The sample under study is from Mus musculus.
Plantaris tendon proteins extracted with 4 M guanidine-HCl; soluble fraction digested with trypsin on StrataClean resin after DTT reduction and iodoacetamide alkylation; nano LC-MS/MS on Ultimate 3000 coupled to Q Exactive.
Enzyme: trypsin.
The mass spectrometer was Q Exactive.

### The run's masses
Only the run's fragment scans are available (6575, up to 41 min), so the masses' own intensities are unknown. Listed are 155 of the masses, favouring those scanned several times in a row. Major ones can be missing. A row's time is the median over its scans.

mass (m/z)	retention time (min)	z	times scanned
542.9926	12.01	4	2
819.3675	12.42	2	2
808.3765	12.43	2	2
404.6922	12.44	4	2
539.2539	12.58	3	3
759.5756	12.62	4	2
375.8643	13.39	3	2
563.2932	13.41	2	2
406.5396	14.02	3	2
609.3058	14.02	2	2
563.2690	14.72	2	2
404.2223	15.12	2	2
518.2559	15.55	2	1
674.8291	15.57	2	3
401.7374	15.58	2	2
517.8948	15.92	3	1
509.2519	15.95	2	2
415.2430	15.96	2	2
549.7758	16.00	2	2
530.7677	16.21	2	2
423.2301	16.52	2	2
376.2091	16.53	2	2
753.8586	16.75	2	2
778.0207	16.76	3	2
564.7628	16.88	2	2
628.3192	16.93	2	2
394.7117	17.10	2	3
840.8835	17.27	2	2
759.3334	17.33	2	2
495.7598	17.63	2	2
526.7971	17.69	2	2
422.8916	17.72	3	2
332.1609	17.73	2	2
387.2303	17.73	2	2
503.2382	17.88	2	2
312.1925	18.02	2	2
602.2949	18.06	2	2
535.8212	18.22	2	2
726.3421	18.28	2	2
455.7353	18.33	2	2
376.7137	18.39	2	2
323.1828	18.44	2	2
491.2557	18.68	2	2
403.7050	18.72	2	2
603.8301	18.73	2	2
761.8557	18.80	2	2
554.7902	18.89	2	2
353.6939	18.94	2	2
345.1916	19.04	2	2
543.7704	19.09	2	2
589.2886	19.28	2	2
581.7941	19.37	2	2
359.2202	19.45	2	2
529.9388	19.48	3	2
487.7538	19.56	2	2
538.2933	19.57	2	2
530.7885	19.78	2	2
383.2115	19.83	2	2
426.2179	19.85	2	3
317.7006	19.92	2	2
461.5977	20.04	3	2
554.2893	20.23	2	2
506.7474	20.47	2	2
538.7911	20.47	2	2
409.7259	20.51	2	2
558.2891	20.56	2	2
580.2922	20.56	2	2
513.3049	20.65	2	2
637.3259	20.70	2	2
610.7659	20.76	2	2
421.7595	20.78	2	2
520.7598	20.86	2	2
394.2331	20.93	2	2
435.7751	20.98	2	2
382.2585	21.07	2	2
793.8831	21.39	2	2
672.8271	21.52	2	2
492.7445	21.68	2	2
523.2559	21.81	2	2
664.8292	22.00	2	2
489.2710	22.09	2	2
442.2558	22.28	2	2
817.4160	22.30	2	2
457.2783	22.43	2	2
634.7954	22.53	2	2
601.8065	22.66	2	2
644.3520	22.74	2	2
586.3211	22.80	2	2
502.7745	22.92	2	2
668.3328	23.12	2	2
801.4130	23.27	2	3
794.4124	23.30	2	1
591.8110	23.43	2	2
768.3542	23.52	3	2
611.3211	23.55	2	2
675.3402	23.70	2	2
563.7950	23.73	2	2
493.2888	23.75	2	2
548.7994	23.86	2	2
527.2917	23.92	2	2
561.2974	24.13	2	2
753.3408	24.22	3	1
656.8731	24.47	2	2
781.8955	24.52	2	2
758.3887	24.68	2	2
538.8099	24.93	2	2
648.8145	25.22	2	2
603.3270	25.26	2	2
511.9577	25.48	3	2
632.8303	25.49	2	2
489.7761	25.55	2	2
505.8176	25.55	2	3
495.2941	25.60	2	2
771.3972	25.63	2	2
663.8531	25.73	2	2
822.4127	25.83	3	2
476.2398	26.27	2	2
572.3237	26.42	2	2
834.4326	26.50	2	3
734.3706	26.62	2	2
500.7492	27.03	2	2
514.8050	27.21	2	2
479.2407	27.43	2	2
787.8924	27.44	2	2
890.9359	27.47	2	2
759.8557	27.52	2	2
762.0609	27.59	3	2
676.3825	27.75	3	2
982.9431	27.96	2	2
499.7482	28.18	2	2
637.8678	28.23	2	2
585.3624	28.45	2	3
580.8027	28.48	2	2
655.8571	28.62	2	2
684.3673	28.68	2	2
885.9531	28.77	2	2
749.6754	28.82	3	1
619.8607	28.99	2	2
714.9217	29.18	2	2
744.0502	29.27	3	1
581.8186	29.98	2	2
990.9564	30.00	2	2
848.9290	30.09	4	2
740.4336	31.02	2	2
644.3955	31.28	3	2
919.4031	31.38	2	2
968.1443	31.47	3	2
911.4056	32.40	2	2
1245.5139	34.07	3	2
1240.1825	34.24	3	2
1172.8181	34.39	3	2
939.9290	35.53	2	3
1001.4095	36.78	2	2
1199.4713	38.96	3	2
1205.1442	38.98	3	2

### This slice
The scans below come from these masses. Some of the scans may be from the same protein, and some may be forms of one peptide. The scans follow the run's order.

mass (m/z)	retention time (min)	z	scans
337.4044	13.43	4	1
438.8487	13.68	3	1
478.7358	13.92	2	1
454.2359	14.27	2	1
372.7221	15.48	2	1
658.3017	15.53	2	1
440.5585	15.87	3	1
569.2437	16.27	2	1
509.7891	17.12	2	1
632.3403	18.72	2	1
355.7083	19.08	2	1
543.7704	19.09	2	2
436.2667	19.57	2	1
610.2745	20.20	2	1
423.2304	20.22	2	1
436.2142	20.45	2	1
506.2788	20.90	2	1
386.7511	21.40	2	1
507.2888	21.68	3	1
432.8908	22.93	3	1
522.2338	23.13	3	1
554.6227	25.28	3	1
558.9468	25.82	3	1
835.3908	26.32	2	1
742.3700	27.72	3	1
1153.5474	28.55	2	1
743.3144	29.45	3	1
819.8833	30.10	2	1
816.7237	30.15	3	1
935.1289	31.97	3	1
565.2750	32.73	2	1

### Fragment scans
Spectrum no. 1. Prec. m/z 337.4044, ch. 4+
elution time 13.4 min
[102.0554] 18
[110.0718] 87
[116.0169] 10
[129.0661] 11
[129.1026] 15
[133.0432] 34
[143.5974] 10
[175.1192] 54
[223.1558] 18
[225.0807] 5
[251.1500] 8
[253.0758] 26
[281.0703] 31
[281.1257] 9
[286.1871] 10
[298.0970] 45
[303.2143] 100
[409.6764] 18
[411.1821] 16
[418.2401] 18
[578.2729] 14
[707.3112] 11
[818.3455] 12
What each peak is: y(1) = 175.1192 | y(2) = 303.2143 | y(3) = 418.2401 | y(4) = 578.2729 | y(5) = 707.3112 | y(2)-NH3 = 286.1871 | y(2)-NH3 2+ = 143.5974 | y(4)-NH3 2+ = 281.1257 | y(6)-NH3 = 818.3455 | y(6)-NH3 2+ = 409.6764 | int. HI-CO = 223.1558 | int. HI = 251.1500 | int. C[Carbamidomethyl]H = 298.0970 | int. C[Carbamidomethyl]HI = 411.1821 | E immonium = 102.0554 | H immonium = 110.0718 | C(cam) immonium = 133.0432
Possible peptides: {"TC[Carbamidomethyl]HIQEC[Carbamidomethyl]DKR": "confident, 99%"}
Protein: Thrombospondin-1 (Thbs1, P35441)

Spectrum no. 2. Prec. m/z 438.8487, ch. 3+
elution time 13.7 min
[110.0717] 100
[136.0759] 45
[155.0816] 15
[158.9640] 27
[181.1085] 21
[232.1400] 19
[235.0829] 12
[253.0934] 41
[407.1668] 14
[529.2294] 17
What each peak is: y(2) = 232.1400 | y(4) = 529.2294 | b(2) = 253.0934 | b(4) = 407.1668 | b(2)-H2O = 235.0829 | int. PG = 155.0816 | H immonium = 110.0717 | Y immonium = 136.0759
Possible peptides: {"HDPGYTDC[Carbamidomethyl]HGR": "probable, 90%"}
Protein: Fibronectin type III domain-containing protein 1 (Fndc1, A0A6I8MWX0)

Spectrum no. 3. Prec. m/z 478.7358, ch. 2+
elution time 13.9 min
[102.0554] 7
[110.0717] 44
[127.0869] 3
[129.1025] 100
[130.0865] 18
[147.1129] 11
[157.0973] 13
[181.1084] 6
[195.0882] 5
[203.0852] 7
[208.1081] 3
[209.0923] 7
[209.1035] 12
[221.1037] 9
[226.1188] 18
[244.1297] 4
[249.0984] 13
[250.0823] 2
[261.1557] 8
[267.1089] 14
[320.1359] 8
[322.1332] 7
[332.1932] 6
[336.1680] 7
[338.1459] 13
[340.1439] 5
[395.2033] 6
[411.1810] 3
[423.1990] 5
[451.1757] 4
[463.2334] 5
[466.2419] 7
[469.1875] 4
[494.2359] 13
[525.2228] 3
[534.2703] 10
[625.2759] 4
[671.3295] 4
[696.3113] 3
What each peak is: y(1) = 147.1129 | y(2) = 261.1557 | y(3) = 332.1932 | y(4) = 463.2334 | y(5) = 534.2703 | y(6) = 671.3295 | y(6) 2+ = 336.1680 | b(2) = 157.0973 | b(4) = 423.1990 | b(5) = 494.2359 | b(6) = 625.2759 | b(7) = 696.3113 | y(1)-NH3 = 130.0865 | y(2)-NH3 = 244.1297 | a(2) = 129.1025 | a(4) = 395.2033 | a(5) = 466.2419 | int. HA-CO = 181.1084 | int. AM = 203.0852 | int. HA = 209.1035 | int. EH-H2O = 249.0984 | int. EH = 267.1089 | int. EHA-H2O = 320.1359 | int. EHA = 338.1459 | int. HAM = 340.1439 | int. HAMA = 411.1810 | int. EHAM = 469.1875 | E immonium = 102.0554 | H immonium = 110.0717
Possible peptides: {"GVEHAMANK": "confident, 99%"}
Protein: Thrombospondin-1 (Thbs1, P35441)

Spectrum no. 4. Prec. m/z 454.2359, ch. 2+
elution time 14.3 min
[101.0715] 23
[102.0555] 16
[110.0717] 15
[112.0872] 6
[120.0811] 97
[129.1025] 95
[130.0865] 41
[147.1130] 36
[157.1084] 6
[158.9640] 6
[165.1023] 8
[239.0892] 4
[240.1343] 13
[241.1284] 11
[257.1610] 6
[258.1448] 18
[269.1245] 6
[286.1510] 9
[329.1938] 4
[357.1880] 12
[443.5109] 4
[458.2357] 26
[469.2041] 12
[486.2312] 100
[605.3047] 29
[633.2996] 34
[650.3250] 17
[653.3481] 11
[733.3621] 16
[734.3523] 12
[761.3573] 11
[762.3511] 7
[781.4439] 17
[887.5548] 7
What each peak is: y(1) = 147.1130 | b(2) = 286.1510 | b(3) = 357.1880 | b(4) = 486.2312 | b(5) = 633.2996 | b(6) = 761.3573 | y(1)-H2O = 129.1025 | y(1)-NH3 = 130.0865 | y(2)-H2O = 257.1610 | y(2)-NH3 = 258.1448 | b(2)-NH3 = 269.1245 | b(4)-NH3 = 469.2041 | a(3) = 329.1938 | a(4) = 458.2357 | a(5) = 605.3047 | a(6) = 733.3621 | Q immonium = 101.0715 | E immonium = 102.0555 | R-NH3 immonium = 112.0872 | F immonium = 120.0811
Possible peptides: {"REAEFQK": "confident, 99%"}
Protein: Myosin-4 (Myh4, Q5SX39) (or a close relative)

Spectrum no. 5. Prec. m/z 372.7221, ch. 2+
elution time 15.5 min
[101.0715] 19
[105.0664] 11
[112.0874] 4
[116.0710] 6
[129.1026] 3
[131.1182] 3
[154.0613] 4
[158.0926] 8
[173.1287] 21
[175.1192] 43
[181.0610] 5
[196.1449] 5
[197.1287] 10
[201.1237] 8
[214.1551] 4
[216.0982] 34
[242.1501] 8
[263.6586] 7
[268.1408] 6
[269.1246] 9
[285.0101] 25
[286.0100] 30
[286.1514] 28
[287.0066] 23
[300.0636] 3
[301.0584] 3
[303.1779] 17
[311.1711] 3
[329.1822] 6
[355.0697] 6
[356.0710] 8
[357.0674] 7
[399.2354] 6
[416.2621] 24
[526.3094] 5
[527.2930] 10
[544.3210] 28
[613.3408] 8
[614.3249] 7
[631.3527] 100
What each peak is: y(1) = 175.1192 | y(2) = 303.1779 | y(3) = 416.2621 | y(6) = 631.3527 | b(4) = 329.1822 | y(1)-NH3 = 158.0926 | y(2)-NH3 = 286.1514 | y(3)-NH3 = 399.2354 | y(6)-H2O = 613.3408 | y(6)-NH3 = 614.3249 | b(4)-H2O = 311.1711 | int. IQ-CO = 214.1551 | int. GSA = 216.0982 | int. IQ = 242.1501 | Q immonium = 101.0715 | R-NH3 immonium = 112.0874
Possible peptides: {"IGSAIQR": "likely, 80%"}

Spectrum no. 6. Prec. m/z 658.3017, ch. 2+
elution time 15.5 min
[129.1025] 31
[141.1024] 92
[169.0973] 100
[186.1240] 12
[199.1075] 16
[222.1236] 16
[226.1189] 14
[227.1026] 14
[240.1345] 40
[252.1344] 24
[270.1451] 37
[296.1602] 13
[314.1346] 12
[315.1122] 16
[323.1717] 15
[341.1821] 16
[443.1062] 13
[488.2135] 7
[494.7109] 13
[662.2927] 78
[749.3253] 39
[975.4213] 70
What each peak is: y(6) = 662.2927 | y(7) = 749.3253 | y(9) = 975.4213 | y(9) 2+ = 488.2135 | b(2) = 169.0973 | b(3) = 240.1345 | b(4) = 341.1821 | y(1)-H2O = 129.1025 | b(3)-H2O = 222.1236 | b(4)-H2O = 323.1717 | a(2) = 141.1024 | int. TP = 199.1075 | int. PE = 227.1026 | int. PAT-H2O = 252.1344 | int. PAT = 270.1451 | int. PES = 314.1346 | int. PGC[Carbamidomethyl] = 315.1122
Possible peptides: {"APATPESPGC[Carbamidomethyl]SNK": "probable, 90%"}
Protein: Tenascin-N (Tnn, Q80Z71)

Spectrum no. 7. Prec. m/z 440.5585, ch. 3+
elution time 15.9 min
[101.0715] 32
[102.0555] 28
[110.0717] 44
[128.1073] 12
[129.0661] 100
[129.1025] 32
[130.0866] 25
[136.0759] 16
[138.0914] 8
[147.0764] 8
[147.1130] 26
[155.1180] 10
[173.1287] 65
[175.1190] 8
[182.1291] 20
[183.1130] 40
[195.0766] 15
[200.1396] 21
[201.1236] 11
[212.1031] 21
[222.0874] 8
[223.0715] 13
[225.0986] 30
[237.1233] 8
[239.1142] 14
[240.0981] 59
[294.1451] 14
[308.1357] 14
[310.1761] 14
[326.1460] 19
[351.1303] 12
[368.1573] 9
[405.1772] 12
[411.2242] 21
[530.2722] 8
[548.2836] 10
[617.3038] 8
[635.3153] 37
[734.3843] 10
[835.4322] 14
What each peak is: y(1) = 147.1130 | y(2) = 310.1761 | y(3) = 411.2242 | y(4) = 548.2836 | y(5) = 635.3153 | y(6) = 734.3843 | y(7) = 835.4322 | y(1)-H2O = 129.1025 | y(1)-NH3 = 130.0866 | y(2)-NH3 2+ = 147.0764 | y(4)-H2O = 530.2722 | y(5)-H2O = 617.3038 | b(2)-H2O = 240.0981 | b(3)-H2O = 368.1573 | a(1) = 102.0555 | int. SHT-H2O = 308.1357 | int. SHT = 326.1460 | Q immonium = 101.0715 | H immonium = 110.0717 | Y immonium = 136.0759
Possible peptides: {"EQQVTVSHTYK": "confident, 99%"}
Protein: Tenascin-N (Tnn, Q80Z71)

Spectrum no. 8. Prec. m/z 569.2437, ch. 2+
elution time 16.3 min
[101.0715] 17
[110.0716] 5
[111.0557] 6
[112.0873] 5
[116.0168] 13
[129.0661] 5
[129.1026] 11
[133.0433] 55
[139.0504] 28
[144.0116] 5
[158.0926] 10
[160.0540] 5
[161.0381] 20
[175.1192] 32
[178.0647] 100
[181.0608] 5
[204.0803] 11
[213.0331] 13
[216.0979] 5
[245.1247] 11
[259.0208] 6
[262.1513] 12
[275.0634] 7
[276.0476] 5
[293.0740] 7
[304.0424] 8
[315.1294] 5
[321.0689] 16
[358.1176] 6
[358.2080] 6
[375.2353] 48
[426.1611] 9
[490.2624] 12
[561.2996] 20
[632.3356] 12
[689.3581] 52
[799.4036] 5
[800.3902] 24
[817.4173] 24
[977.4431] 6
What each peak is: y(1) = 175.1192 | y(2) = 262.1513 | y(3) = 375.2353 | y(4) = 490.2624 | y(5) = 561.2996 | y(6) = 632.3356 | y(7) = 689.3581 | y(8) = 817.4173 | y(9) = 977.4431 | b(2) = 321.0689 | y(1)-NH3 = 158.0926 | y(2)-NH3 = 245.1247 | y(3)-NH3 = 358.2080 | y(8)-H2O = 799.4036 | y(8)-NH3 = 800.3902 | a(1) = 133.0433 | a(2) = 293.0740 | int. GA = 129.0661 | int. GAAD = 315.1294 | Q immonium = 101.0715 | R-NH3 immonium = 112.0873
Possible peptides: {"C[Carbamidomethyl]C[Carbamidomethyl]QGAADLSR": "confident, 99%"}
Protein: Tenascin-N (Tnn, Q80Z71)

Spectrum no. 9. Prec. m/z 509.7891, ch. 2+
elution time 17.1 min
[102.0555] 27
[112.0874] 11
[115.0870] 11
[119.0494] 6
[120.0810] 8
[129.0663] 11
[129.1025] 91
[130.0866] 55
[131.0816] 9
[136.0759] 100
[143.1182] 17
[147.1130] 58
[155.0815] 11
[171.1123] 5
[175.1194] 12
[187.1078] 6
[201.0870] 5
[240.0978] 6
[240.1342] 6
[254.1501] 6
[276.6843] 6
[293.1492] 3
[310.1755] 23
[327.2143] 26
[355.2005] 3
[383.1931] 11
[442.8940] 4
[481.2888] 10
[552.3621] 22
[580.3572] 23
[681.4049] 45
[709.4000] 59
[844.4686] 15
What each peak is: y(1) = 147.1130 | y(2) = 310.1755 | b(2) = 171.1123 | b(3) = 327.2143 | b(5) = 481.2888 | b(6) = 580.3572 | b(7) = 709.4000 | b(7) 2+ = 355.2005 | y(1)-H2O = 129.1025 | y(1)-NH3 = 130.0866 | y(2)-NH3 = 293.1492 | a(2) = 143.1182 | a(6) = 552.3621 | a(7) = 681.4049 | int. PG = 155.0815 | int. PGV = 254.1501 | int. PGVE = 383.1931 | E immonium = 102.0555 | R-NH3 immonium = 112.0874 | Y immonium = 136.0759
Possible peptides: {"GLRPGVEYK": "confident, 99%"}
Protein: Tenascin-N (Tnn, Q80Z71)

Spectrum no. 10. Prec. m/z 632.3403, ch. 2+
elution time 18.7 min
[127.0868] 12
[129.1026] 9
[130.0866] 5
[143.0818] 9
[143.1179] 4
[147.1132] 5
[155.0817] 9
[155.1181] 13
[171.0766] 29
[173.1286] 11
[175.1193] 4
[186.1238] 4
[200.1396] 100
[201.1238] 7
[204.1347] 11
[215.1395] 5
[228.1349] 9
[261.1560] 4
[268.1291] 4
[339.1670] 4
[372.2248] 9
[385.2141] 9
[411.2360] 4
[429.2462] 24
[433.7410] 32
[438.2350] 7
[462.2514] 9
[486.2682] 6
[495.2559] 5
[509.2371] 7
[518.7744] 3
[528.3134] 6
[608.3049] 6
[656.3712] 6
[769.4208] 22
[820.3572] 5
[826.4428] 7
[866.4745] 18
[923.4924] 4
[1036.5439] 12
What each peak is: no ion series assigned
Possible peptides: not identified

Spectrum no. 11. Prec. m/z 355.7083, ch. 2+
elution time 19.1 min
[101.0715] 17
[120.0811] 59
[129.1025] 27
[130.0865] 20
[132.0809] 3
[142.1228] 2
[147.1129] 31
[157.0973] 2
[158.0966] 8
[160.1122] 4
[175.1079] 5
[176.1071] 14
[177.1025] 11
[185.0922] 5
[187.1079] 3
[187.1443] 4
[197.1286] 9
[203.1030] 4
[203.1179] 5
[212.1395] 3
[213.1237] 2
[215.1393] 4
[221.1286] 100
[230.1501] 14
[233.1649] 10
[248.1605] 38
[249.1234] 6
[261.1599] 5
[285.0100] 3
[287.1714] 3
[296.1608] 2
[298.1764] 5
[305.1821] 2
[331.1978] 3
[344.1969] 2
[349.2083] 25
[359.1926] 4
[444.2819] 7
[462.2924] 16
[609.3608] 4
What each peak is: no ion series assigned
Possible peptides: no confident match

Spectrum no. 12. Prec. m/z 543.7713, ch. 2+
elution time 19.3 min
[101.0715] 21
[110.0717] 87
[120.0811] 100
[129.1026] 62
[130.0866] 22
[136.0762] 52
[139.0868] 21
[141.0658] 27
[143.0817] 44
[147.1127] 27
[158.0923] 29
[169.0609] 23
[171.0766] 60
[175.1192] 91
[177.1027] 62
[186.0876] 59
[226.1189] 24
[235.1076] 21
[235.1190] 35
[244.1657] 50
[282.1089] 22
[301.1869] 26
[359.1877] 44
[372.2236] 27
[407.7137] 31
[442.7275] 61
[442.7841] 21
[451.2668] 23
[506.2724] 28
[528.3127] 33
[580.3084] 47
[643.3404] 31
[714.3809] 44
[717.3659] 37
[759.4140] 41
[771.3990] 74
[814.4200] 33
What each peak is: no ion series assigned
Possible peptides: no confident match

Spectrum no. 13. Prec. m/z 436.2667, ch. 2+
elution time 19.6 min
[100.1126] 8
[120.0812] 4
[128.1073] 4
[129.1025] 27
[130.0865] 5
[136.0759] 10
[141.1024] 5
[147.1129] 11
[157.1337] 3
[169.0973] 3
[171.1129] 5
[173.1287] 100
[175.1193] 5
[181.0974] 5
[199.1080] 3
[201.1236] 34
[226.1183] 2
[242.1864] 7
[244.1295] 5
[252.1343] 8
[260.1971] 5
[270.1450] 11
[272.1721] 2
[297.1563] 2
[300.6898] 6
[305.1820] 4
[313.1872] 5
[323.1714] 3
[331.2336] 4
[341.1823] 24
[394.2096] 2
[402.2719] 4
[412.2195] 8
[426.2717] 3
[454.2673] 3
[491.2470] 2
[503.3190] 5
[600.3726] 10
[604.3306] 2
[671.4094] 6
What each peak is: y(1) = 147.1129 | y(2) = 260.1971 | y(3) = 331.2336 | y(4) = 402.2719 | y(5) = 503.3190 | y(6) = 600.3726 | y(6) 2+ = 300.6898 | y(7) = 671.4094 | b(2) = 201.1236 | y(1)-H2O = 129.1025 | y(1)-NH3 = 130.0865 | y(2)-H2O = 242.1864 | a(2) = 173.1287 | int. AP-CO = 141.1024 | int. AP = 169.0973 | int. PT-CO = 171.1129 | int. PT-H2O = 181.0974 | int. PT = 199.1080 | int. TAA-H2O = 226.1183 | int. TAA = 244.1295 | int. APT-H2O = 252.1343 | int. APT = 270.1450 | int. APTA = 341.1823 | int. PTAAI = 454.2673
Possible peptides: {"SLAPTAAIK": "confident, 99%"}
Protein: Inter-alpha-trypsin inhibitor heavy chain H2 (Itih2, Q61703)

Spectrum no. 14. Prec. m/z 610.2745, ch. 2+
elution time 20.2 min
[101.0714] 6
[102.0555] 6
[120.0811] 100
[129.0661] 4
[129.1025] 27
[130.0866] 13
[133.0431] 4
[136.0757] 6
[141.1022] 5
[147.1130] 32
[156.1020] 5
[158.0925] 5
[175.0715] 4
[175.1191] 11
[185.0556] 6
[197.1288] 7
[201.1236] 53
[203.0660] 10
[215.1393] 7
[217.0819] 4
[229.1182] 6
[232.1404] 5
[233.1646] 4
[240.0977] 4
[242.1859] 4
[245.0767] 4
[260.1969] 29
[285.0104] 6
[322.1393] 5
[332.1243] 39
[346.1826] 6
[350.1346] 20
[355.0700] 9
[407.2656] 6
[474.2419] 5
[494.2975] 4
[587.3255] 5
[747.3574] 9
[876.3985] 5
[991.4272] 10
What each peak is: y(1) = 175.1191 | y(2) = 232.1404 | y(3) = 346.1826 | y(4) = 474.2419 | y(5) = 587.3255 | y(6) = 747.3574 | y(7) = 876.3985 | y(8) = 991.4272 | b(2) = 229.1182 | y(1)-NH3 = 158.0925 | a(2) = 201.1236 | Q immonium = 101.0714 | E immonium = 102.0555 | C(cam) immonium = 133.0431
Possible peptides: {"DIDEC[Carbamidomethyl]LQNGR": "confident, 99%"}
Protein: Fibrillin-1 (Fbn1, Q61554)

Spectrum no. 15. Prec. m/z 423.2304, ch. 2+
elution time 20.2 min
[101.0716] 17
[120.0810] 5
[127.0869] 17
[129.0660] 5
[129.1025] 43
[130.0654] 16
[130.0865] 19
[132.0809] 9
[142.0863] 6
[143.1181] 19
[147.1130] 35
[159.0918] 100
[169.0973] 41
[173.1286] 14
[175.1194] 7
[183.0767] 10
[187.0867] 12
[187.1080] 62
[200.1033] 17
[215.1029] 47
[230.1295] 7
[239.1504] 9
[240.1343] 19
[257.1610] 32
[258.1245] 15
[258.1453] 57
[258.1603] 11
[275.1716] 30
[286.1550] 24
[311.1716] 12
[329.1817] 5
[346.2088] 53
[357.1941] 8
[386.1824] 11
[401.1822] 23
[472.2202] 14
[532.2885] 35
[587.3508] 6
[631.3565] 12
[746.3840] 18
What each peak is: y(1) = 147.1130 | y(2) = 275.1716 | y(3) = 346.2088 | y(4) = 532.2885 | y(5) = 631.3565 | y(6) = 746.3840 | b(2) = 215.1029 | y(1)-H2O = 129.1025 | y(1)-NH3 = 130.0865 | y(2)-H2O = 257.1610 | y(2)-NH3 = 258.1453 | y(3)-NH3 = 329.1817 | a(2) = 187.1080 | int. AQ = 200.1033 | int. WA-CO = 230.1295 | int. WA = 258.1245 | int. VW-CO = 258.1603 | int. VW = 286.1550 | int. VWA = 357.1941 | int. WAQ = 386.1824 | int. DVW = 401.1822 | int. DVWA = 472.2202 | Q immonium = 101.0716 | W immonium = 159.0918
Possible peptides: {"VDVWAQK": "confident, 99%"}
Protein: Tenascin-N (Tnn, Q80Z71)

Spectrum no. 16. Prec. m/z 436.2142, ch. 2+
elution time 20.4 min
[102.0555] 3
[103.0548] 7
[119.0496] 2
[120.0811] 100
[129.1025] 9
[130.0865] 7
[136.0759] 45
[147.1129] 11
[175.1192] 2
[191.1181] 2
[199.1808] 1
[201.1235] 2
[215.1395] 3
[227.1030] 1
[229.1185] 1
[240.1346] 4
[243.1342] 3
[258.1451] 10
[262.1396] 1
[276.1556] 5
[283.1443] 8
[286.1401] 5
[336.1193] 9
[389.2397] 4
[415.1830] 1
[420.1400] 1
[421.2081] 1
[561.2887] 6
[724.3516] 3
What each peak is: y(1) = 147.1129 | y(2) = 276.1556 | y(3) = 389.2397 | y(5) = 561.2887 | y(6) = 724.3516 | y(1)-H2O = 129.1025 | y(1)-NH3 = 130.0865 | y(2)-H2O = 258.1451 | a(2) = 283.1443 | int. DL-CO = 201.1235 | int. LE-CO = 215.1395 | int. DL = 229.1185 | int. LE = 243.1342 | int. GDL = 286.1401 | int. YGD = 336.1193 | int. GDLE = 415.1830 | E immonium = 102.0555 | F immonium = 120.0811 | Y immonium = 136.0759
Possible peptides: {"FYGDLEK": "probable, 90%"}
Protein: Calreticulin (Calr, P14211)

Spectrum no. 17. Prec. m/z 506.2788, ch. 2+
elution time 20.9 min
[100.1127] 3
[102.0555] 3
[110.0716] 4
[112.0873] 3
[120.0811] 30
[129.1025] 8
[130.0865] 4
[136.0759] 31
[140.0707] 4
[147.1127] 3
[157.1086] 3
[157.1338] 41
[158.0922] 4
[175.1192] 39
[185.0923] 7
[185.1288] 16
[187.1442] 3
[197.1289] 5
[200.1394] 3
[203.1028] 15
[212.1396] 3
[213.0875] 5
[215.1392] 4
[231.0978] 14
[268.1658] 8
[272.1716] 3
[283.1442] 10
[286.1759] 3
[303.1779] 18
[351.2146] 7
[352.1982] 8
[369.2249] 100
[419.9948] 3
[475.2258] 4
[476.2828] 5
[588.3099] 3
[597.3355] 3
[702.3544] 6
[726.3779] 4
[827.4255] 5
What each peak is: y(1) = 175.1192 | y(2) = 272.1716 | y(3) = 369.2249 | y(5) = 597.3355 | y(6) = 726.3779 | y(7) = 827.4255 | b(2) = 185.1288 | b(3) = 286.1759 | y(1)-H2O = 157.1086 | y(1)-NH3 = 158.0922 | y(3)-H2O = 351.2146 | y(3)-NH3 = 352.1982 | b(3)-H2O = 268.1658 | a(2) = 157.1338 | int. DP-CO = 185.0923 | int. LT-CO = 187.1442 | int. LT-H2O = 197.1289 | int. TE-CO = 203.1028 | int. DP = 213.0875 | int. LT = 215.1392 | int. TE = 231.0978 | E immonium = 102.0555 | R-NH3 immonium = 112.0873
Possible peptides: {"ALTEIDPPR": "confident, 99%"}
Protein: Tenascin-N (Tnn, Q80Z71)

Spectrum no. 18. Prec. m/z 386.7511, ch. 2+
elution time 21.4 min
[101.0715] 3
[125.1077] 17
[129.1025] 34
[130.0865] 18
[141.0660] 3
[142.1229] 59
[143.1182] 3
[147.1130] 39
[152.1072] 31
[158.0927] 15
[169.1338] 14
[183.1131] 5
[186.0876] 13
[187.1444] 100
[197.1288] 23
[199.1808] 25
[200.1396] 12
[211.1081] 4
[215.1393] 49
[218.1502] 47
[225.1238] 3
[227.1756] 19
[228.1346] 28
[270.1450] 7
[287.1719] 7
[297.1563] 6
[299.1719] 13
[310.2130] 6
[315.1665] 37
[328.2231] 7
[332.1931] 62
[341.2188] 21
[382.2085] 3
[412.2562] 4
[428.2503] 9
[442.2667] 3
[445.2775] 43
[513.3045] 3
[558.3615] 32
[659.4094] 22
What each peak is: y(1) = 147.1130 | y(2) = 218.1502 | y(3) = 332.1931 | y(4) = 445.2775 | y(5) = 558.3615 | y(6) = 659.4094 | b(2) = 215.1393 | b(3) = 328.2231 | y(1)-H2O = 129.1025 | y(1)-NH3 = 130.0865 | y(2)-H2O = 200.1396 | y(3)-NH3 = 315.1665 | y(4)-NH3 = 428.2503 | b(2)-H2O = 197.1288 | b(3)-H2O = 310.2130 | a(2) = 187.1444 | int. NA-CO = 158.0927 | int. NA = 186.0876 | int. LL-CO = 199.1808 | int. LL = 227.1756 | int. LN = 228.1346 | int. LNA = 299.1719 | int. LLN = 341.2188 | int. LLNA = 412.2562 | int. TLLN = 442.2667
Possible peptides: {"LTLLNAK": "confident, 99%"}
Protein: Mimecan (Ogn, Q62000)

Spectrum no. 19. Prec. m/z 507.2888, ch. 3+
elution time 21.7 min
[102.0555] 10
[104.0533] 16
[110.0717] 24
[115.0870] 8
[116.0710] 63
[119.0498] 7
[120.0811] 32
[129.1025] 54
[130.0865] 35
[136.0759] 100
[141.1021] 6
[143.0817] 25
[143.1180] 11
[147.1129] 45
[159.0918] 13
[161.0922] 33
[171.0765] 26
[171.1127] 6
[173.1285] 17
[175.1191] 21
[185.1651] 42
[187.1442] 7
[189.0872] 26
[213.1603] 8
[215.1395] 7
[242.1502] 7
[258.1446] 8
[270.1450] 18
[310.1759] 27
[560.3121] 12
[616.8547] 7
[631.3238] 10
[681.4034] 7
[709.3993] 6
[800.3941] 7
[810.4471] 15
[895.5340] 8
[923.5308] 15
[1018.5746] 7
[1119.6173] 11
What each peak is: y(1) = 147.1129 | y(2) = 310.1759 | y(9) = 1018.5746 | y(10) = 1119.6173 | y(10) 2+ = 560.3121 | y(11) 2+ = 616.8547 | b(2) = 189.0872 | y(1)-H2O = 129.1025 | y(1)-NH3 = 130.0865 | b(2)-H2O = 171.0765 | b(3)-H2O = 270.1450 | a(2) = 161.0922 | int. GL-CO = 143.1180 | int. GL = 171.1127 | int. VL-CO = 185.1651 | int. LT-CO = 187.1442 | int. VL = 213.1603 | int. LT = 215.1395 | E immonium = 102.0555 | Y immonium = 136.0759
Possible peptides: {"STVLTGLRPGVEYK": "probable, 90%"}
Protein: Tenascin-N (Tnn, Q80Z71)

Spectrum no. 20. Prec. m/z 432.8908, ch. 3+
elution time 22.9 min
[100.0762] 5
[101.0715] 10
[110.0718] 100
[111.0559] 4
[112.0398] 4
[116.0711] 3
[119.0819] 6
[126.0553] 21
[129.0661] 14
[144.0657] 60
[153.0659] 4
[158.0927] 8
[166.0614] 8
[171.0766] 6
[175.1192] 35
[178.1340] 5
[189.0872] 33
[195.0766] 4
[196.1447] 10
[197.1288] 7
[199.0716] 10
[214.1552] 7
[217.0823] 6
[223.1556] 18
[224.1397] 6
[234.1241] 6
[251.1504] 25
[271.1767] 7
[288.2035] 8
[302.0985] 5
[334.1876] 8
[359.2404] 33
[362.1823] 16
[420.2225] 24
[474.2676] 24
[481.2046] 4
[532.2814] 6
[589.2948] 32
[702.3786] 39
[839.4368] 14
What each peak is: y(1) = 175.1192 | y(2) = 288.2035 | y(3) = 359.2404 | y(4) = 474.2676 | y(5) = 589.2948 | y(6) = 702.3786 | y(7) = 839.4368 | y(7) 2+ = 420.2225 | b(2) = 217.0823 | y(1)-NH3 = 158.0927 | y(2)-NH3 = 271.1767 | y(9)-NH3 2+ = 532.2814 | b(2)-H2O = 199.0716 | a(2) = 189.0872 | int. LH-CO = 223.1556 | int. LH = 251.1504 | int. DDA = 302.0985 | int. HLDD = 481.2046 | Q immonium = 101.0715 | H immonium = 110.0718
Possible peptides: {"DTQLHLDDALR": "confident, 99%"}
Protein: Myosin-4 (Myh4, Q5SX39) (or a close relative)

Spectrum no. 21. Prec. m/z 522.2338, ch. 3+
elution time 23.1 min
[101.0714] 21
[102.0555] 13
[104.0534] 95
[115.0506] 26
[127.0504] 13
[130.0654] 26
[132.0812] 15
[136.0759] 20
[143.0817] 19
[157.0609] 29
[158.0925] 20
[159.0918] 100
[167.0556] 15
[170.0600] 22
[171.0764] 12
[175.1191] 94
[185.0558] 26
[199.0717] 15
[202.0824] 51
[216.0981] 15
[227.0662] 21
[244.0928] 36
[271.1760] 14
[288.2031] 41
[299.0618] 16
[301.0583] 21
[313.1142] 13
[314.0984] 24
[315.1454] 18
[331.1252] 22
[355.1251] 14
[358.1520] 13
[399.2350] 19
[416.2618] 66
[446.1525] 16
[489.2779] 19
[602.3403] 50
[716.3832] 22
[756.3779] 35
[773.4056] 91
What each peak is: y(1) = 175.1191 | y(2) = 288.2031 | y(3) = 416.2618 | y(4) = 602.3403 | y(5) = 716.3832 | y(6) = 773.4056 | b(2) = 202.0824 | b(3) = 331.1252 | b(4) = 446.1525 | y(1)-NH3 = 158.0925 | y(2)-NH3 = 271.1760 | y(3)-NH3 = 399.2350 | y(6)-NH3 = 756.3779 | b(2)-NH3 = 185.0558 | b(3)-H2O = 313.1142 | b(3)-NH3 = 314.0984 | int. QS = 216.0981 | int. NE = 244.0928 | int. WQ = 315.1454 | int. GNW = 358.1520 | Q immonium = 101.0714 | E immonium = 102.0555 | M immonium = 104.0534 | W immonium = 159.0918
Possible peptides: {"SNEDQSMGNWQIR": "confident, 99%"}
Protein: Prelamin-A/C (Lmna, P48678)

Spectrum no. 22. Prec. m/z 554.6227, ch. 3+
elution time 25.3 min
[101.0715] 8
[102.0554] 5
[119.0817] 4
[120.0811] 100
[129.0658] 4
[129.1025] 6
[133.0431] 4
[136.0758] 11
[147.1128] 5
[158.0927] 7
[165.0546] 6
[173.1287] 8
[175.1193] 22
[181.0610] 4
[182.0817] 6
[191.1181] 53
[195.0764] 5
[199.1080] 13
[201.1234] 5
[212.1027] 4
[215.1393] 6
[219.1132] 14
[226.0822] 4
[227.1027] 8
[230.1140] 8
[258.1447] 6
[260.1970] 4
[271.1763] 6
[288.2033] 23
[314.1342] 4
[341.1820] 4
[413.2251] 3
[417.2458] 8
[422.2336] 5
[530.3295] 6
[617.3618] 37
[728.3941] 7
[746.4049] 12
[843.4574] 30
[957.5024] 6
What each peak is: y(1) = 175.1193 | y(2) = 288.2033 | y(3) = 417.2458 | y(4) = 530.3295 | y(5) = 617.3618 | y(6) = 746.4049 | y(7) = 843.4574 | y(7) 2+ = 422.2336 | y(8) = 957.5024 | b(2) = 219.1132 | y(1)-NH3 = 158.0927 | y(2)-NH3 = 271.1763 | y(6)-H2O = 728.3941 | y(7)-H2O 2+ = 413.2251 | a(2) = 191.1181 | int. SI-CO = 173.1287 | int. PE-CO = 199.1080 | int. SI = 201.1234 | int. NP = 212.1027 | int. LT = 215.1393 | int. PE = 227.1027 | int. TQ = 230.1140 | int. SGL = 258.1447 | int. PES = 314.1342 | Q immonium = 101.0715 | E immonium = 102.0554 | F immonium = 120.0811
Possible peptides: {"AFSGLTQNPESIELR": "confident, 99%"}
Protein: Thrombospondin-4 (Thbs4, Q9Z1T2)

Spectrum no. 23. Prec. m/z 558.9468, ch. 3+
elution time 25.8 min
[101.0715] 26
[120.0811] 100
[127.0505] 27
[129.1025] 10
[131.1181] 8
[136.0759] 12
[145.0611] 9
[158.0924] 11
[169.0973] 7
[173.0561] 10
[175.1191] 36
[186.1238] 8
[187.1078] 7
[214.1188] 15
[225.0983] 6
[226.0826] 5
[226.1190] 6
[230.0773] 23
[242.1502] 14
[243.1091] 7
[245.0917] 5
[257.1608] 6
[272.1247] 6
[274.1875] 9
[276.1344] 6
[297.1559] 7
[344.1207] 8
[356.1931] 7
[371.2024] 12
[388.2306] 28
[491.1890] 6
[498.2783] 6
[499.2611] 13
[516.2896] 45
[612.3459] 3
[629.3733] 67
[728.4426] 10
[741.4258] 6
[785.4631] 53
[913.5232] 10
What each peak is: y(1) = 175.1191 | y(2) = 274.1875 | y(3) = 388.2306 | y(4) = 516.2896 | y(5) = 629.3733 | y(6) = 728.4426 | y(7) = 785.4631 | y(8) = 913.5232 | b(2) = 173.0561 | b(3) = 272.1247 | y(1)-NH3 = 158.0924 | y(2)-NH3 = 257.1608 | y(3)-NH3 = 371.2024 | y(4)-H2O = 498.2783 | y(4)-NH3 = 499.2611 | y(5)-NH3 = 612.3459 | a(2) = 145.0611 | int. VN-CO = 186.1238 | int. VN = 214.1188 | int. ND = 230.0773 | int. LQ = 242.1502 | int. QN = 243.1091 | int. FQ = 276.1344 | int. NDN = 344.1207 | int. LQN = 356.1931 | int. NDNF = 491.1890 | Q immonium = 101.0715 | F immonium = 120.0811
Possible peptides: {"GDVNDNFQGVLQNVR": "confident, 99%"}
Protein: Thrombospondin-1 (Thbs1, P35441)

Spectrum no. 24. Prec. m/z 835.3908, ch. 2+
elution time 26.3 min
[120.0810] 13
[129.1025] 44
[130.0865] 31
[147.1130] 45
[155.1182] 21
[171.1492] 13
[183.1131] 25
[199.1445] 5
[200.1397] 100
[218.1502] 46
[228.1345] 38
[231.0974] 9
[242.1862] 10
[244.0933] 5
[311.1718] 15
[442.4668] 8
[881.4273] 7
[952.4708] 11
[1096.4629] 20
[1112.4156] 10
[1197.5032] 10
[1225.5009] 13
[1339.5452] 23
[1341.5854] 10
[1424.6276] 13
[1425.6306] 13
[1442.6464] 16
What each peak is: y(1) = 147.1130 | y(2) = 218.1502 | y(8) = 881.4273 | y(9) = 952.4708 | y(12) = 1341.5854 | y(13) = 1442.6464 | b(2) = 228.1345 | b(10) = 1096.4629 | b(11) = 1225.5009 | b(12) = 1339.5452 | y(1)-H2O = 129.1025 | y(1)-NH3 = 130.0865 | y(13)-H2O = 1424.6276 | y(13)-NH3 = 1425.6306 | b(3)-H2O = 311.1718 | a(2) = 200.1397 | a(11) = 1197.5032 | int. TE = 231.0974 | int. EN = 244.0933
Possible peptides: {"NLTEEMAGLDENIAK with a sodium ion in place of a proton (+21.982 Da); the site is not settled": "probable, 90%"}
Protein: Myosin-4 (Myh4, Q5SX39) (or a close relative)

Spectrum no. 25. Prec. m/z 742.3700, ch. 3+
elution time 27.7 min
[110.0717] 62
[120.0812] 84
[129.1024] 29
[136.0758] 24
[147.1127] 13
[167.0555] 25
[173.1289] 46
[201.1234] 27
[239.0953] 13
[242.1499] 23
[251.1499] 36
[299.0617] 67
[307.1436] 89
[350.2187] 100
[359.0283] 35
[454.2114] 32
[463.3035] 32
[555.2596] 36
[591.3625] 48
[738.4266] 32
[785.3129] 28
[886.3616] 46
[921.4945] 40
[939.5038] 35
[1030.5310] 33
What each peak is: y(1) = 147.1127 | y(2) = 307.1436 | y(3) = 454.2114 | y(4) = 555.2596 | y(6) = 785.3129 | y(7) = 886.3616 | b(3) = 350.2187 | b(4) = 463.3035 | b(5) = 591.3625 | b(6) = 738.4266 | b(8) = 939.5038 | y(1)-H2O = 129.1024 | b(8)-H2O = 921.4945 | int. SI-CO = 173.1289 | int. SI = 201.1234 | int. LQ = 242.1499 | int. IH = 251.1499 | H immonium = 110.0717 | F immonium = 120.0812
Possible peptides: {"VIHLQFNSISSLTDDTFC[Carbamidomethyl]K": "confident, 99%"}
Protein: Mimecan (Ogn, Q62000)

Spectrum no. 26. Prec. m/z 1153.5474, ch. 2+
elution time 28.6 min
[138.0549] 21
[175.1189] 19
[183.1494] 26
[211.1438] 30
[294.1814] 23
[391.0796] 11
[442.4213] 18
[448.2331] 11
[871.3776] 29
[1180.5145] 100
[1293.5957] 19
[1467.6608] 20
What each peak is: y(1) = 175.1189 | y(3) = 448.2331 | y(6) = 871.3776 | y(9) = 1180.5145 | y(10) = 1293.5957 | y(12) = 1467.6608 | int. PL-CO = 183.1494 | int. PL = 211.1438
Possible peptides: {"LDGNPLTQSSLPPDMYEC[Carbamidomethyl]LR": "probable, 90%"}
Protein: Lumican (Lum, P51885)

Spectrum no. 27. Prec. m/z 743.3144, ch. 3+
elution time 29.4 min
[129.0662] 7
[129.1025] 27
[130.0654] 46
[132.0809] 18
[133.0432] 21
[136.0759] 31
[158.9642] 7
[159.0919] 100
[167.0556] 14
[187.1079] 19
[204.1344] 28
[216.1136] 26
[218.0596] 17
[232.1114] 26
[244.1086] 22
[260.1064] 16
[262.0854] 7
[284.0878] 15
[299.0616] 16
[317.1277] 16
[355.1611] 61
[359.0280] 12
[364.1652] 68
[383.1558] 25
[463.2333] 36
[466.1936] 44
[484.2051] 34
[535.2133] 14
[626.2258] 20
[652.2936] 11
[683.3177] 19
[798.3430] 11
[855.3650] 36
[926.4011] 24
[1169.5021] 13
What each peak is: y(2) = 204.1344 | y(3) = 364.1652 | y(4) = 463.2333 | y(6) = 683.3177 | y(7) = 798.3430 | y(8) = 855.3650 | y(9) = 926.4011 | y(11) = 1169.5021 | b(3) = 284.0878 | b(4) = 383.1558 | b(5) = 484.2051 | y(1)-H2O = 129.1025 | y(2)-NH3 = 187.1079 | b(5)-H2O = 466.1936 | b(6)-H2O = 626.2258 | a(4) = 355.1611 | int. AG = 129.0662 | int. GW-CO = 216.1136 | int. C[Carbamidomethyl]G = 218.0596 | int. C[Carbamidomethyl]V-CO = 232.1114 | int. GW = 244.1086 | int. C[Carbamidomethyl]V = 260.1064 | int. TC[Carbamidomethyl] = 262.0854 | int. VC[Carbamidomethyl]G = 317.1277 | C(cam) immonium = 133.0432 | Y immonium = 136.0759 | W immonium = 159.0919
Possible peptides: {"[Gln->pyro-Glu]-QGDVTC[Carbamidomethyl]VC[Carbamidomethyl]GVGWAGDGYVC[Carbamidomethyl]GK": "confident, 99%"}
Protein: Thrombospondin-4 (Thbs4, Q9Z1T2)

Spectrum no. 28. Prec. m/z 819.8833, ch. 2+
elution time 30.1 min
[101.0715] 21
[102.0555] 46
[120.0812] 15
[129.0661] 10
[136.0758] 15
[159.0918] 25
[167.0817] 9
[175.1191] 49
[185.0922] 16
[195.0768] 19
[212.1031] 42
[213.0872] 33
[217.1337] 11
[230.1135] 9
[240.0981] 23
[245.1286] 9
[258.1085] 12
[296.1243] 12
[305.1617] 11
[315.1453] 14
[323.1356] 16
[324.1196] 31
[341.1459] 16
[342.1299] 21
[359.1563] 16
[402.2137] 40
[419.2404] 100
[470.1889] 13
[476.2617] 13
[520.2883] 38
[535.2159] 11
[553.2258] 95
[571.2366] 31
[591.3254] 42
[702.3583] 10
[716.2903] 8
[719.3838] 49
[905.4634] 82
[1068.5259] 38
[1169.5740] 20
What each peak is: y(1) = 175.1191 | y(3) = 419.2404 | y(4) = 520.2883 | y(5) = 591.3254 | y(6) = 719.3838 | y(7) = 905.4634 | y(8) = 1068.5259 | y(9) = 1169.5740 | b(2) = 213.0872 | b(3) = 342.1299 | b(4) = 470.1889 | b(5) = 571.2366 | y(2)-NH3 = 305.1617 | y(3)-NH3 = 402.2137 | y(6)-NH3 = 702.3583 | b(2)-H2O = 195.0768 | b(3)-H2O = 324.1196 | b(5)-H2O = 553.2258 | b(6)-H2O = 716.2903 | a(2) = 185.0922 | int. QT-H2O = 212.1031 | int. PF-CO = 217.1337 | int. QT = 230.1135 | int. EQ-H2O = 240.0981 | int. PF = 245.1286 | int. EQ = 258.1085 | int. WQ = 315.1453 | int. TEQ-H2O = 341.1459 | int. TEQ = 359.1563 | Q immonium = 101.0715 | E immonium = 102.0555 | F immonium = 120.0812 | Y immonium = 136.0758 | W immonium = 159.0918
Possible peptides: {"[Gln->pyro-Glu]-QTEQTYWQATPFR": "confident, 99%"}
Protein: Thrombospondin-4 (Thbs4, Q9Z1T2) (or a close relative)

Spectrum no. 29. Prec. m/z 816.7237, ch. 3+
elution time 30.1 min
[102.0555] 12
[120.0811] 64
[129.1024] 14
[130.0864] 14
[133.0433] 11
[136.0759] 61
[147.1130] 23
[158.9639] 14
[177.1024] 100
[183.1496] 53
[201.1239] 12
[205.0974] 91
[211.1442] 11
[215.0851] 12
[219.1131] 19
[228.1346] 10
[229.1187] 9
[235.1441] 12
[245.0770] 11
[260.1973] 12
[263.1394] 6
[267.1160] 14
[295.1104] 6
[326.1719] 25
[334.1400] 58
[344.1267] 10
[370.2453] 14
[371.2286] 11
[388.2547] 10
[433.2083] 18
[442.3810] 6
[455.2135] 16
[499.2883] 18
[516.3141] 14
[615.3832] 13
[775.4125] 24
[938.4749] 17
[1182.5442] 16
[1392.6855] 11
What each peak is: y(1) = 147.1130 | y(2) = 260.1973 | y(3) = 388.2547 | y(4) = 516.3141 | y(5) = 615.3832 | y(6) = 775.4125 | y(7) = 938.4749 | y(9) = 1182.5442 | y(11) = 1392.6855 | b(2) = 205.0974 | b(3) = 334.1400 | b(4) = 433.2083 | y(1)-H2O = 129.1024 | y(1)-NH3 = 130.0864 | y(3)-H2O = 370.2453 | y(3)-NH3 = 371.2286 | y(4)-NH3 = 499.2883 | a(2) = 177.1024 | int. PI-CO = 183.1496 | int. EV-CO = 201.1239 | int. PI = 211.1442 | int. VQ = 228.1346 | int. EV = 229.1187 | int. VY-CO = 235.1441 | int. DE = 245.0770 | int. VY = 263.1394 | int. YM-CO = 267.1160 | int. YM = 295.1104 | int. PID = 326.1719 | int. EPID = 455.2135 | E immonium = 102.0555 | F immonium = 120.0811 | C(cam) immonium = 133.0433 | Y immonium = 136.0759
Possible peptides: {"GFEVVYMTEPIDEYC[Carbamidomethyl]VQQLK": "confident, 99%"}
Protein: Heat shock protein HSP 90-beta (Hsp90ab1, P11499)

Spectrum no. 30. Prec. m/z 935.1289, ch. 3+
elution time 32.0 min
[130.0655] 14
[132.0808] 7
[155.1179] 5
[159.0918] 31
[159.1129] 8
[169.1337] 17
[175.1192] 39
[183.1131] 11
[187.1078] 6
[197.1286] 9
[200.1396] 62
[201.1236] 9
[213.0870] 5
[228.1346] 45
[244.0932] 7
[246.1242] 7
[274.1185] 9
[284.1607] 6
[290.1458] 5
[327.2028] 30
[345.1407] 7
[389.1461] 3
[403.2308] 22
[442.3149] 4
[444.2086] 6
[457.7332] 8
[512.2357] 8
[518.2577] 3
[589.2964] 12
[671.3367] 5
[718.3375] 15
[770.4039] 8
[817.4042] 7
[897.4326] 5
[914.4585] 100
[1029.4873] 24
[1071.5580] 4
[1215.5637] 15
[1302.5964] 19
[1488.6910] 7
What each peak is: y(1) = 175.1192 | y(2) = 290.1458 | y(3) = 403.2308 | y(4) = 518.2577 | y(5) = 589.2964 | y(6) = 718.3375 | y(7) = 817.4042 | y(8) = 914.4585 | y(8) 2+ = 457.7332 | y(9) = 1029.4873 | y(10) = 1215.5637 | y(11) = 1302.5964 | y(13) = 1488.6910 | b(2) = 228.1346 | b(3) = 327.2028 | b(6) = 671.3367 | b(7) = 770.4039 | y(8)-NH3 = 897.4326 | a(2) = 200.1396 | int. SV-CO = 159.1129 | int. PV-CO = 169.1337 | int. VT-H2O = 183.1131 | int. SV = 187.1078 | int. PV = 197.1286 | int. VT = 201.1236 | int. DP = 213.0870 | int. DQ = 244.0932 | int. SW-CO = 246.1242 | int. SW = 274.1185 | int. TDQ = 345.1407 | int. SWD = 389.1461 | int. VTDQ = 444.2086 | int. PVEAD = 512.2357 | W immonium = 159.0918
Possible peptides: {"NLVTDQVTETTLSVSWDPVEADIDR": "confident, 99%"}
Protein: Tenascin-N (Tnn, Q80Z71)

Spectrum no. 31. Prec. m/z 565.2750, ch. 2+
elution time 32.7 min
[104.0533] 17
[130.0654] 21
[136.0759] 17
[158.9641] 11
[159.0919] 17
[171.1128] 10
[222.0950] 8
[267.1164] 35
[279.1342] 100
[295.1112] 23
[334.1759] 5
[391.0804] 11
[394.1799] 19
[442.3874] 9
What each peak is: y(2) = 279.1342 | b(2) = 295.1112 | b(3) = 394.1799 | a(2) = 267.1164 | int. VA = 171.1128 | int. YVA = 334.1759 | M immonium = 104.0533 | Y immonium = 136.0759 | W immonium = 159.0919
Possible peptides: {"MYVAVWTPY": "possible, 60%"}
Protein: Coagulation factor XIII A chain (F13a1, Q8BH61), if the peptide is right

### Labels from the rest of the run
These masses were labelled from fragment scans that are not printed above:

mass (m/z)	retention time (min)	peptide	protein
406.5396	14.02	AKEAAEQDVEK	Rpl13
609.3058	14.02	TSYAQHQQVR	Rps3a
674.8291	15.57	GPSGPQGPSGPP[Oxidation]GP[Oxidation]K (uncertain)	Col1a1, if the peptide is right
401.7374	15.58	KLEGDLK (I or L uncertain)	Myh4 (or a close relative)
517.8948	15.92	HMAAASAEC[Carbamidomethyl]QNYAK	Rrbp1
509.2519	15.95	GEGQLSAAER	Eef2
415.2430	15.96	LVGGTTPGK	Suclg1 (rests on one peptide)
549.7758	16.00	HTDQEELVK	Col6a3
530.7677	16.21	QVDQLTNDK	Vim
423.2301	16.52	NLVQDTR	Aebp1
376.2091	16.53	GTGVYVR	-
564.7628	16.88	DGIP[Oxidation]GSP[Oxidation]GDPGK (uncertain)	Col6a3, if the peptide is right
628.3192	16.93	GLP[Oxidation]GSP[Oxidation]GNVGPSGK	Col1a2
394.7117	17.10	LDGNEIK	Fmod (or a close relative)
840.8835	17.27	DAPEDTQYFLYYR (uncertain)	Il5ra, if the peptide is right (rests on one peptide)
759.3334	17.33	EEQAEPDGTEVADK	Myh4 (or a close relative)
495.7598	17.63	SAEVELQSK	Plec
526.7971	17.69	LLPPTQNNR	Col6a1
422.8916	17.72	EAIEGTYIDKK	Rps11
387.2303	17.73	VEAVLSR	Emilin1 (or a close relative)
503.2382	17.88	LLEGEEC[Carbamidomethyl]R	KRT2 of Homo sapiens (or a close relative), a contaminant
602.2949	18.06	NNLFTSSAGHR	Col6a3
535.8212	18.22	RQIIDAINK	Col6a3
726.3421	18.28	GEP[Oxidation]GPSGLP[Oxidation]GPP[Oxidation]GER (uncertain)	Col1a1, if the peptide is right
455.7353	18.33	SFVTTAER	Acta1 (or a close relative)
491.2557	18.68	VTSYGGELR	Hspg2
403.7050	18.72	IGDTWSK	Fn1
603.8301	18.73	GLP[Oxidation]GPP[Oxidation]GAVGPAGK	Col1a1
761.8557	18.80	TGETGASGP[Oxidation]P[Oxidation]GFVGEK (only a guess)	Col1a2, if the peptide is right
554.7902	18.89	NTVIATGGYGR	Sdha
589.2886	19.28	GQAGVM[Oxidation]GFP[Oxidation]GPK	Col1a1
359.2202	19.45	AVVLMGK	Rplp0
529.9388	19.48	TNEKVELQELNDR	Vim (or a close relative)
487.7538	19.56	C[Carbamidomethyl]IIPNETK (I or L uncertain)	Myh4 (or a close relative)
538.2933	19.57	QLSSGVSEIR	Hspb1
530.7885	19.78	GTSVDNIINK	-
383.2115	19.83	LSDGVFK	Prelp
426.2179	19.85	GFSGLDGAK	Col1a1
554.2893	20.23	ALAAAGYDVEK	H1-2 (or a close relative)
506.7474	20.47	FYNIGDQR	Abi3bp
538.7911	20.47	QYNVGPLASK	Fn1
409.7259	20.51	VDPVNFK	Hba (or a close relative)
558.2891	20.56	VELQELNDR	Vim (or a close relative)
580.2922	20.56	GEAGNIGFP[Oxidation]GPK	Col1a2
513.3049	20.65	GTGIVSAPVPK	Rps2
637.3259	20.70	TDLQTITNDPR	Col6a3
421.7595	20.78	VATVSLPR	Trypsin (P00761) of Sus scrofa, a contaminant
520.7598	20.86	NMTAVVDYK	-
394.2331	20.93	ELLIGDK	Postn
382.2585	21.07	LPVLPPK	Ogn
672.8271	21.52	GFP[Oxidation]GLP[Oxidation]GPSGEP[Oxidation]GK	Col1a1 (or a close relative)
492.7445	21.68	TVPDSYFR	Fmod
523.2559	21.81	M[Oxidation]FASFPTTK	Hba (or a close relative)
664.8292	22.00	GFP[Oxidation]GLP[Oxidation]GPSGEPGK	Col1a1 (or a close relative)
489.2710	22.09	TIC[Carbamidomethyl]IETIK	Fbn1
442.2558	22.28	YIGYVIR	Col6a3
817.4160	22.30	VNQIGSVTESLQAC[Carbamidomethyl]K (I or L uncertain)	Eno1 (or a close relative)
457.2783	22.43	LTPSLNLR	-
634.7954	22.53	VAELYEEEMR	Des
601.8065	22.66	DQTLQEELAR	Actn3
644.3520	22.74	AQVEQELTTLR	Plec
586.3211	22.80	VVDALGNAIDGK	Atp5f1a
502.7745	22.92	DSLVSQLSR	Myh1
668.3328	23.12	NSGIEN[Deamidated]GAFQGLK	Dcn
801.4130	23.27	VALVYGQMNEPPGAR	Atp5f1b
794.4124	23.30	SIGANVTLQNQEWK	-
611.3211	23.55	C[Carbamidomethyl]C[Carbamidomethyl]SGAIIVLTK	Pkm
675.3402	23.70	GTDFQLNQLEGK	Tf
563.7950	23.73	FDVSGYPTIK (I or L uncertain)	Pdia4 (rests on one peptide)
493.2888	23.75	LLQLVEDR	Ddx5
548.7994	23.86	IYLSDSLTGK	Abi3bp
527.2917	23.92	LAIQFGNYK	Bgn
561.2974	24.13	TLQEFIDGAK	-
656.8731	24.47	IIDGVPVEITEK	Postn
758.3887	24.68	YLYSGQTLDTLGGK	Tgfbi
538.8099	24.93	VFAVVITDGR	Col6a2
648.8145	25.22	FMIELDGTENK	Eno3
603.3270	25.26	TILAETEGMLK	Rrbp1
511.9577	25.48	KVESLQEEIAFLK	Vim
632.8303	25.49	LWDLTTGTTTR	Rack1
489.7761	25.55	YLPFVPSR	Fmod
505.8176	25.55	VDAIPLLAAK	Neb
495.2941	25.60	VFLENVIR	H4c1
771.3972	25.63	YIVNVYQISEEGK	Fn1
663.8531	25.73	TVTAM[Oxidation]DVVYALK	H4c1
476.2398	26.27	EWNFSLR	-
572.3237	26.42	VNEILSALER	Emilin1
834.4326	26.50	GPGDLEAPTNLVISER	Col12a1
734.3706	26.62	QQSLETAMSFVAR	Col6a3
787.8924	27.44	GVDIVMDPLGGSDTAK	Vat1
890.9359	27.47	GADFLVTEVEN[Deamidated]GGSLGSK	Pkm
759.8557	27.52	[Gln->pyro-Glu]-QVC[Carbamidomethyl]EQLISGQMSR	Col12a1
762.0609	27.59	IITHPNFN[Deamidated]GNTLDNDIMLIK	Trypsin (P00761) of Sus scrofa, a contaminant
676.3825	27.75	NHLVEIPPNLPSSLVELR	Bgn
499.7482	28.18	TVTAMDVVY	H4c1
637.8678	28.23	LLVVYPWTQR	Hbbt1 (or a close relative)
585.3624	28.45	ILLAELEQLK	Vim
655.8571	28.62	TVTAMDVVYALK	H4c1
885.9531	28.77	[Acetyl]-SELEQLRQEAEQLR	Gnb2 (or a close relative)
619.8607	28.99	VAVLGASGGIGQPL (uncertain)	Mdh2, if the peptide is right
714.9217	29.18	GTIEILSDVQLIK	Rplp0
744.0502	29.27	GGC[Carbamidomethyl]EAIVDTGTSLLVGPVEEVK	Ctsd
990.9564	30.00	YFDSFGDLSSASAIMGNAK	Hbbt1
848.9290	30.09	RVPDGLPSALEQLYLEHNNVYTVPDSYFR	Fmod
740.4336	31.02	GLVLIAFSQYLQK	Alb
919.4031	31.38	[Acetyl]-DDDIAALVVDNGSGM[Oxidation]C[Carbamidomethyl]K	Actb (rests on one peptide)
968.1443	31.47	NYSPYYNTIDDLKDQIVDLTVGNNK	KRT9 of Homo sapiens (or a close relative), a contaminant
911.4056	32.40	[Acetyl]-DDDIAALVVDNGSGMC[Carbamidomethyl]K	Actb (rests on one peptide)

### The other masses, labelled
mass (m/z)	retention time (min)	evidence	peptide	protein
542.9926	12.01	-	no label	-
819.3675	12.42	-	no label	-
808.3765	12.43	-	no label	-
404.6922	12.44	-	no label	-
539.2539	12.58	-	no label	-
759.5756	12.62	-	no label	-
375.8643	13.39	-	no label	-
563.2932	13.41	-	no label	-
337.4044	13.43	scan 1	TC[Carbamidomethyl]HIQEC[Carbamidomethyl]DKR	Thbs1
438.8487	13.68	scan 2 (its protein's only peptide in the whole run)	HDPGYTDC[Carbamidomethyl]HGR	Fndc1 (rests on one peptide)
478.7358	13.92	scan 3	GVEHAMANK	Thbs1
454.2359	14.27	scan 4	REAEFQK	Myh4 (or a close relative)
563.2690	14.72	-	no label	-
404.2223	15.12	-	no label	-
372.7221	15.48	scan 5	IGSAIQR (uncertain)	-
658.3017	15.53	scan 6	APATPESPGC[Carbamidomethyl]SNK	Tnn
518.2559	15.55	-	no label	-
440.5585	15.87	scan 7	EQQVTVSHTYK	Tnn
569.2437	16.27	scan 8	C[Carbamidomethyl]C[Carbamidomethyl]QGAADLSR	Tnn
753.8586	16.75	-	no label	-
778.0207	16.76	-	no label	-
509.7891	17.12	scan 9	GLRPGVEYK	Tnn
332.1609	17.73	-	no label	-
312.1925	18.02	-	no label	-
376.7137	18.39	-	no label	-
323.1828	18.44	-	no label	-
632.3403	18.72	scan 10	no label	-
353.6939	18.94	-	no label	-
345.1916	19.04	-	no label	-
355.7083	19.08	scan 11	no label	-
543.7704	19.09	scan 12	no label	-
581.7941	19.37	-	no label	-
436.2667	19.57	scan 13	SLAPTAAIK	Itih2
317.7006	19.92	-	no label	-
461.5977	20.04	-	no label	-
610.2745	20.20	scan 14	DIDEC[Carbamidomethyl]LQNGR	Fbn1
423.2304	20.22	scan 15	VDVWAQK	Tnn
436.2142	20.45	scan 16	FYGDLEK	Calr
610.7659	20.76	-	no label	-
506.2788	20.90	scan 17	ALTEIDPPR	Tnn
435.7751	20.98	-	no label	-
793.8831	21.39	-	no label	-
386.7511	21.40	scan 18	LTLLNAK	Ogn
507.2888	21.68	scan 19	STVLTGLRPGVEYK	Tnn
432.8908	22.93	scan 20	DTQLHLDDALR	Myh4 (or a close relative)
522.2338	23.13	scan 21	SNEDQSMGNWQIR	Lmna
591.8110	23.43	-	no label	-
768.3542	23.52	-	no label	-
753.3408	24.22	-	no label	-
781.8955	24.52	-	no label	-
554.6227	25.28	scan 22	AFSGLTQNPESIELR	Thbs4
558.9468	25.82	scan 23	GDVNDNFQGVLQNVR	Thbs1
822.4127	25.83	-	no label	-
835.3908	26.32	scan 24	NLTEEMAGLDENIAK and a sodium ion in place of a proton (+21.982 Da), position not fixed by the fragments	Myh4 (or a close relative)
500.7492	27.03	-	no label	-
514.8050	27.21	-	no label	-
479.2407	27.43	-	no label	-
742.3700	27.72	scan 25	VIHLQFNSISSLTDDTFC[Carbamidomethyl]K	Ogn
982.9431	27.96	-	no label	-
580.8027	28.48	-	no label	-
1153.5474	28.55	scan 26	LDGNPLTQSSLPPDMYEC[Carbamidomethyl]LR	Lum
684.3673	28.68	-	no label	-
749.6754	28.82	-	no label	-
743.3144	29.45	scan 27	[Gln->pyro-Glu]-QGDVTC[Carbamidomethyl]VC[Carbamidomethyl]GVGWAGDGYVC[Carbamidomethyl]GK	Thbs4
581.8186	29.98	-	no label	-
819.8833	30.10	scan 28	[Gln->pyro-Glu]-QTEQTYWQATPFR	Thbs4 (or a close relative)
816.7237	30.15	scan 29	GFEVVYMTEPIDEYC[Carbamidomethyl]VQQLK	Hsp90ab1
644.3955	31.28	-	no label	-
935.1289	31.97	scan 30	NLVTDQVTETTLSVSWDPVEADIDR	Tnn
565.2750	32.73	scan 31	MYVAVWTPY (uncertain)	F13a1, if the peptide is right
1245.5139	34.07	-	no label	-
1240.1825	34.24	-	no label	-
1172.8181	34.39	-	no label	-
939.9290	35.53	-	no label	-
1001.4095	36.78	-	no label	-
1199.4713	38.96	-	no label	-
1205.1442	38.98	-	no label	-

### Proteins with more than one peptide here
- Scans 1, 3 and 23: 3 peptides of Thrombospondin-1 (Thbs1, P35441). These scans cover residues 202-216, 422-431 and 633-641 of its 1170 residues.
- Scans 4, 20 and 24: 3 peptides of Myosin-4 (Myh4, Q5SX39). These scans cover residues 981-995, 1171-1177 and 1656-1666 of its 1939 residues. Each could also come from a close relative.
- Scans 6, 7, 8, 9, 15, 17, 19 and 30: 8 peptides of Tenascin-N (Tnn, Q80Z71). These scans cover residues 24-47, 131-140, 671-684, 712-736, 773-779 and 1231-1239 of its 1560 residues.
- Scans 18 and 25: 2 peptides of Mimecan (Ogn, Q62000). These scans cover residues 189-195 and 238-256 of its 298 residues.
- Scans 22, 27 and 28: 3 peptides of Thrombospondin-4 (Thbs4, Q9Z1T2). These scans cover residues 161-175, 445-465 and 817-829 of its 963 residues. 1 of the peptides could also come from a close relative.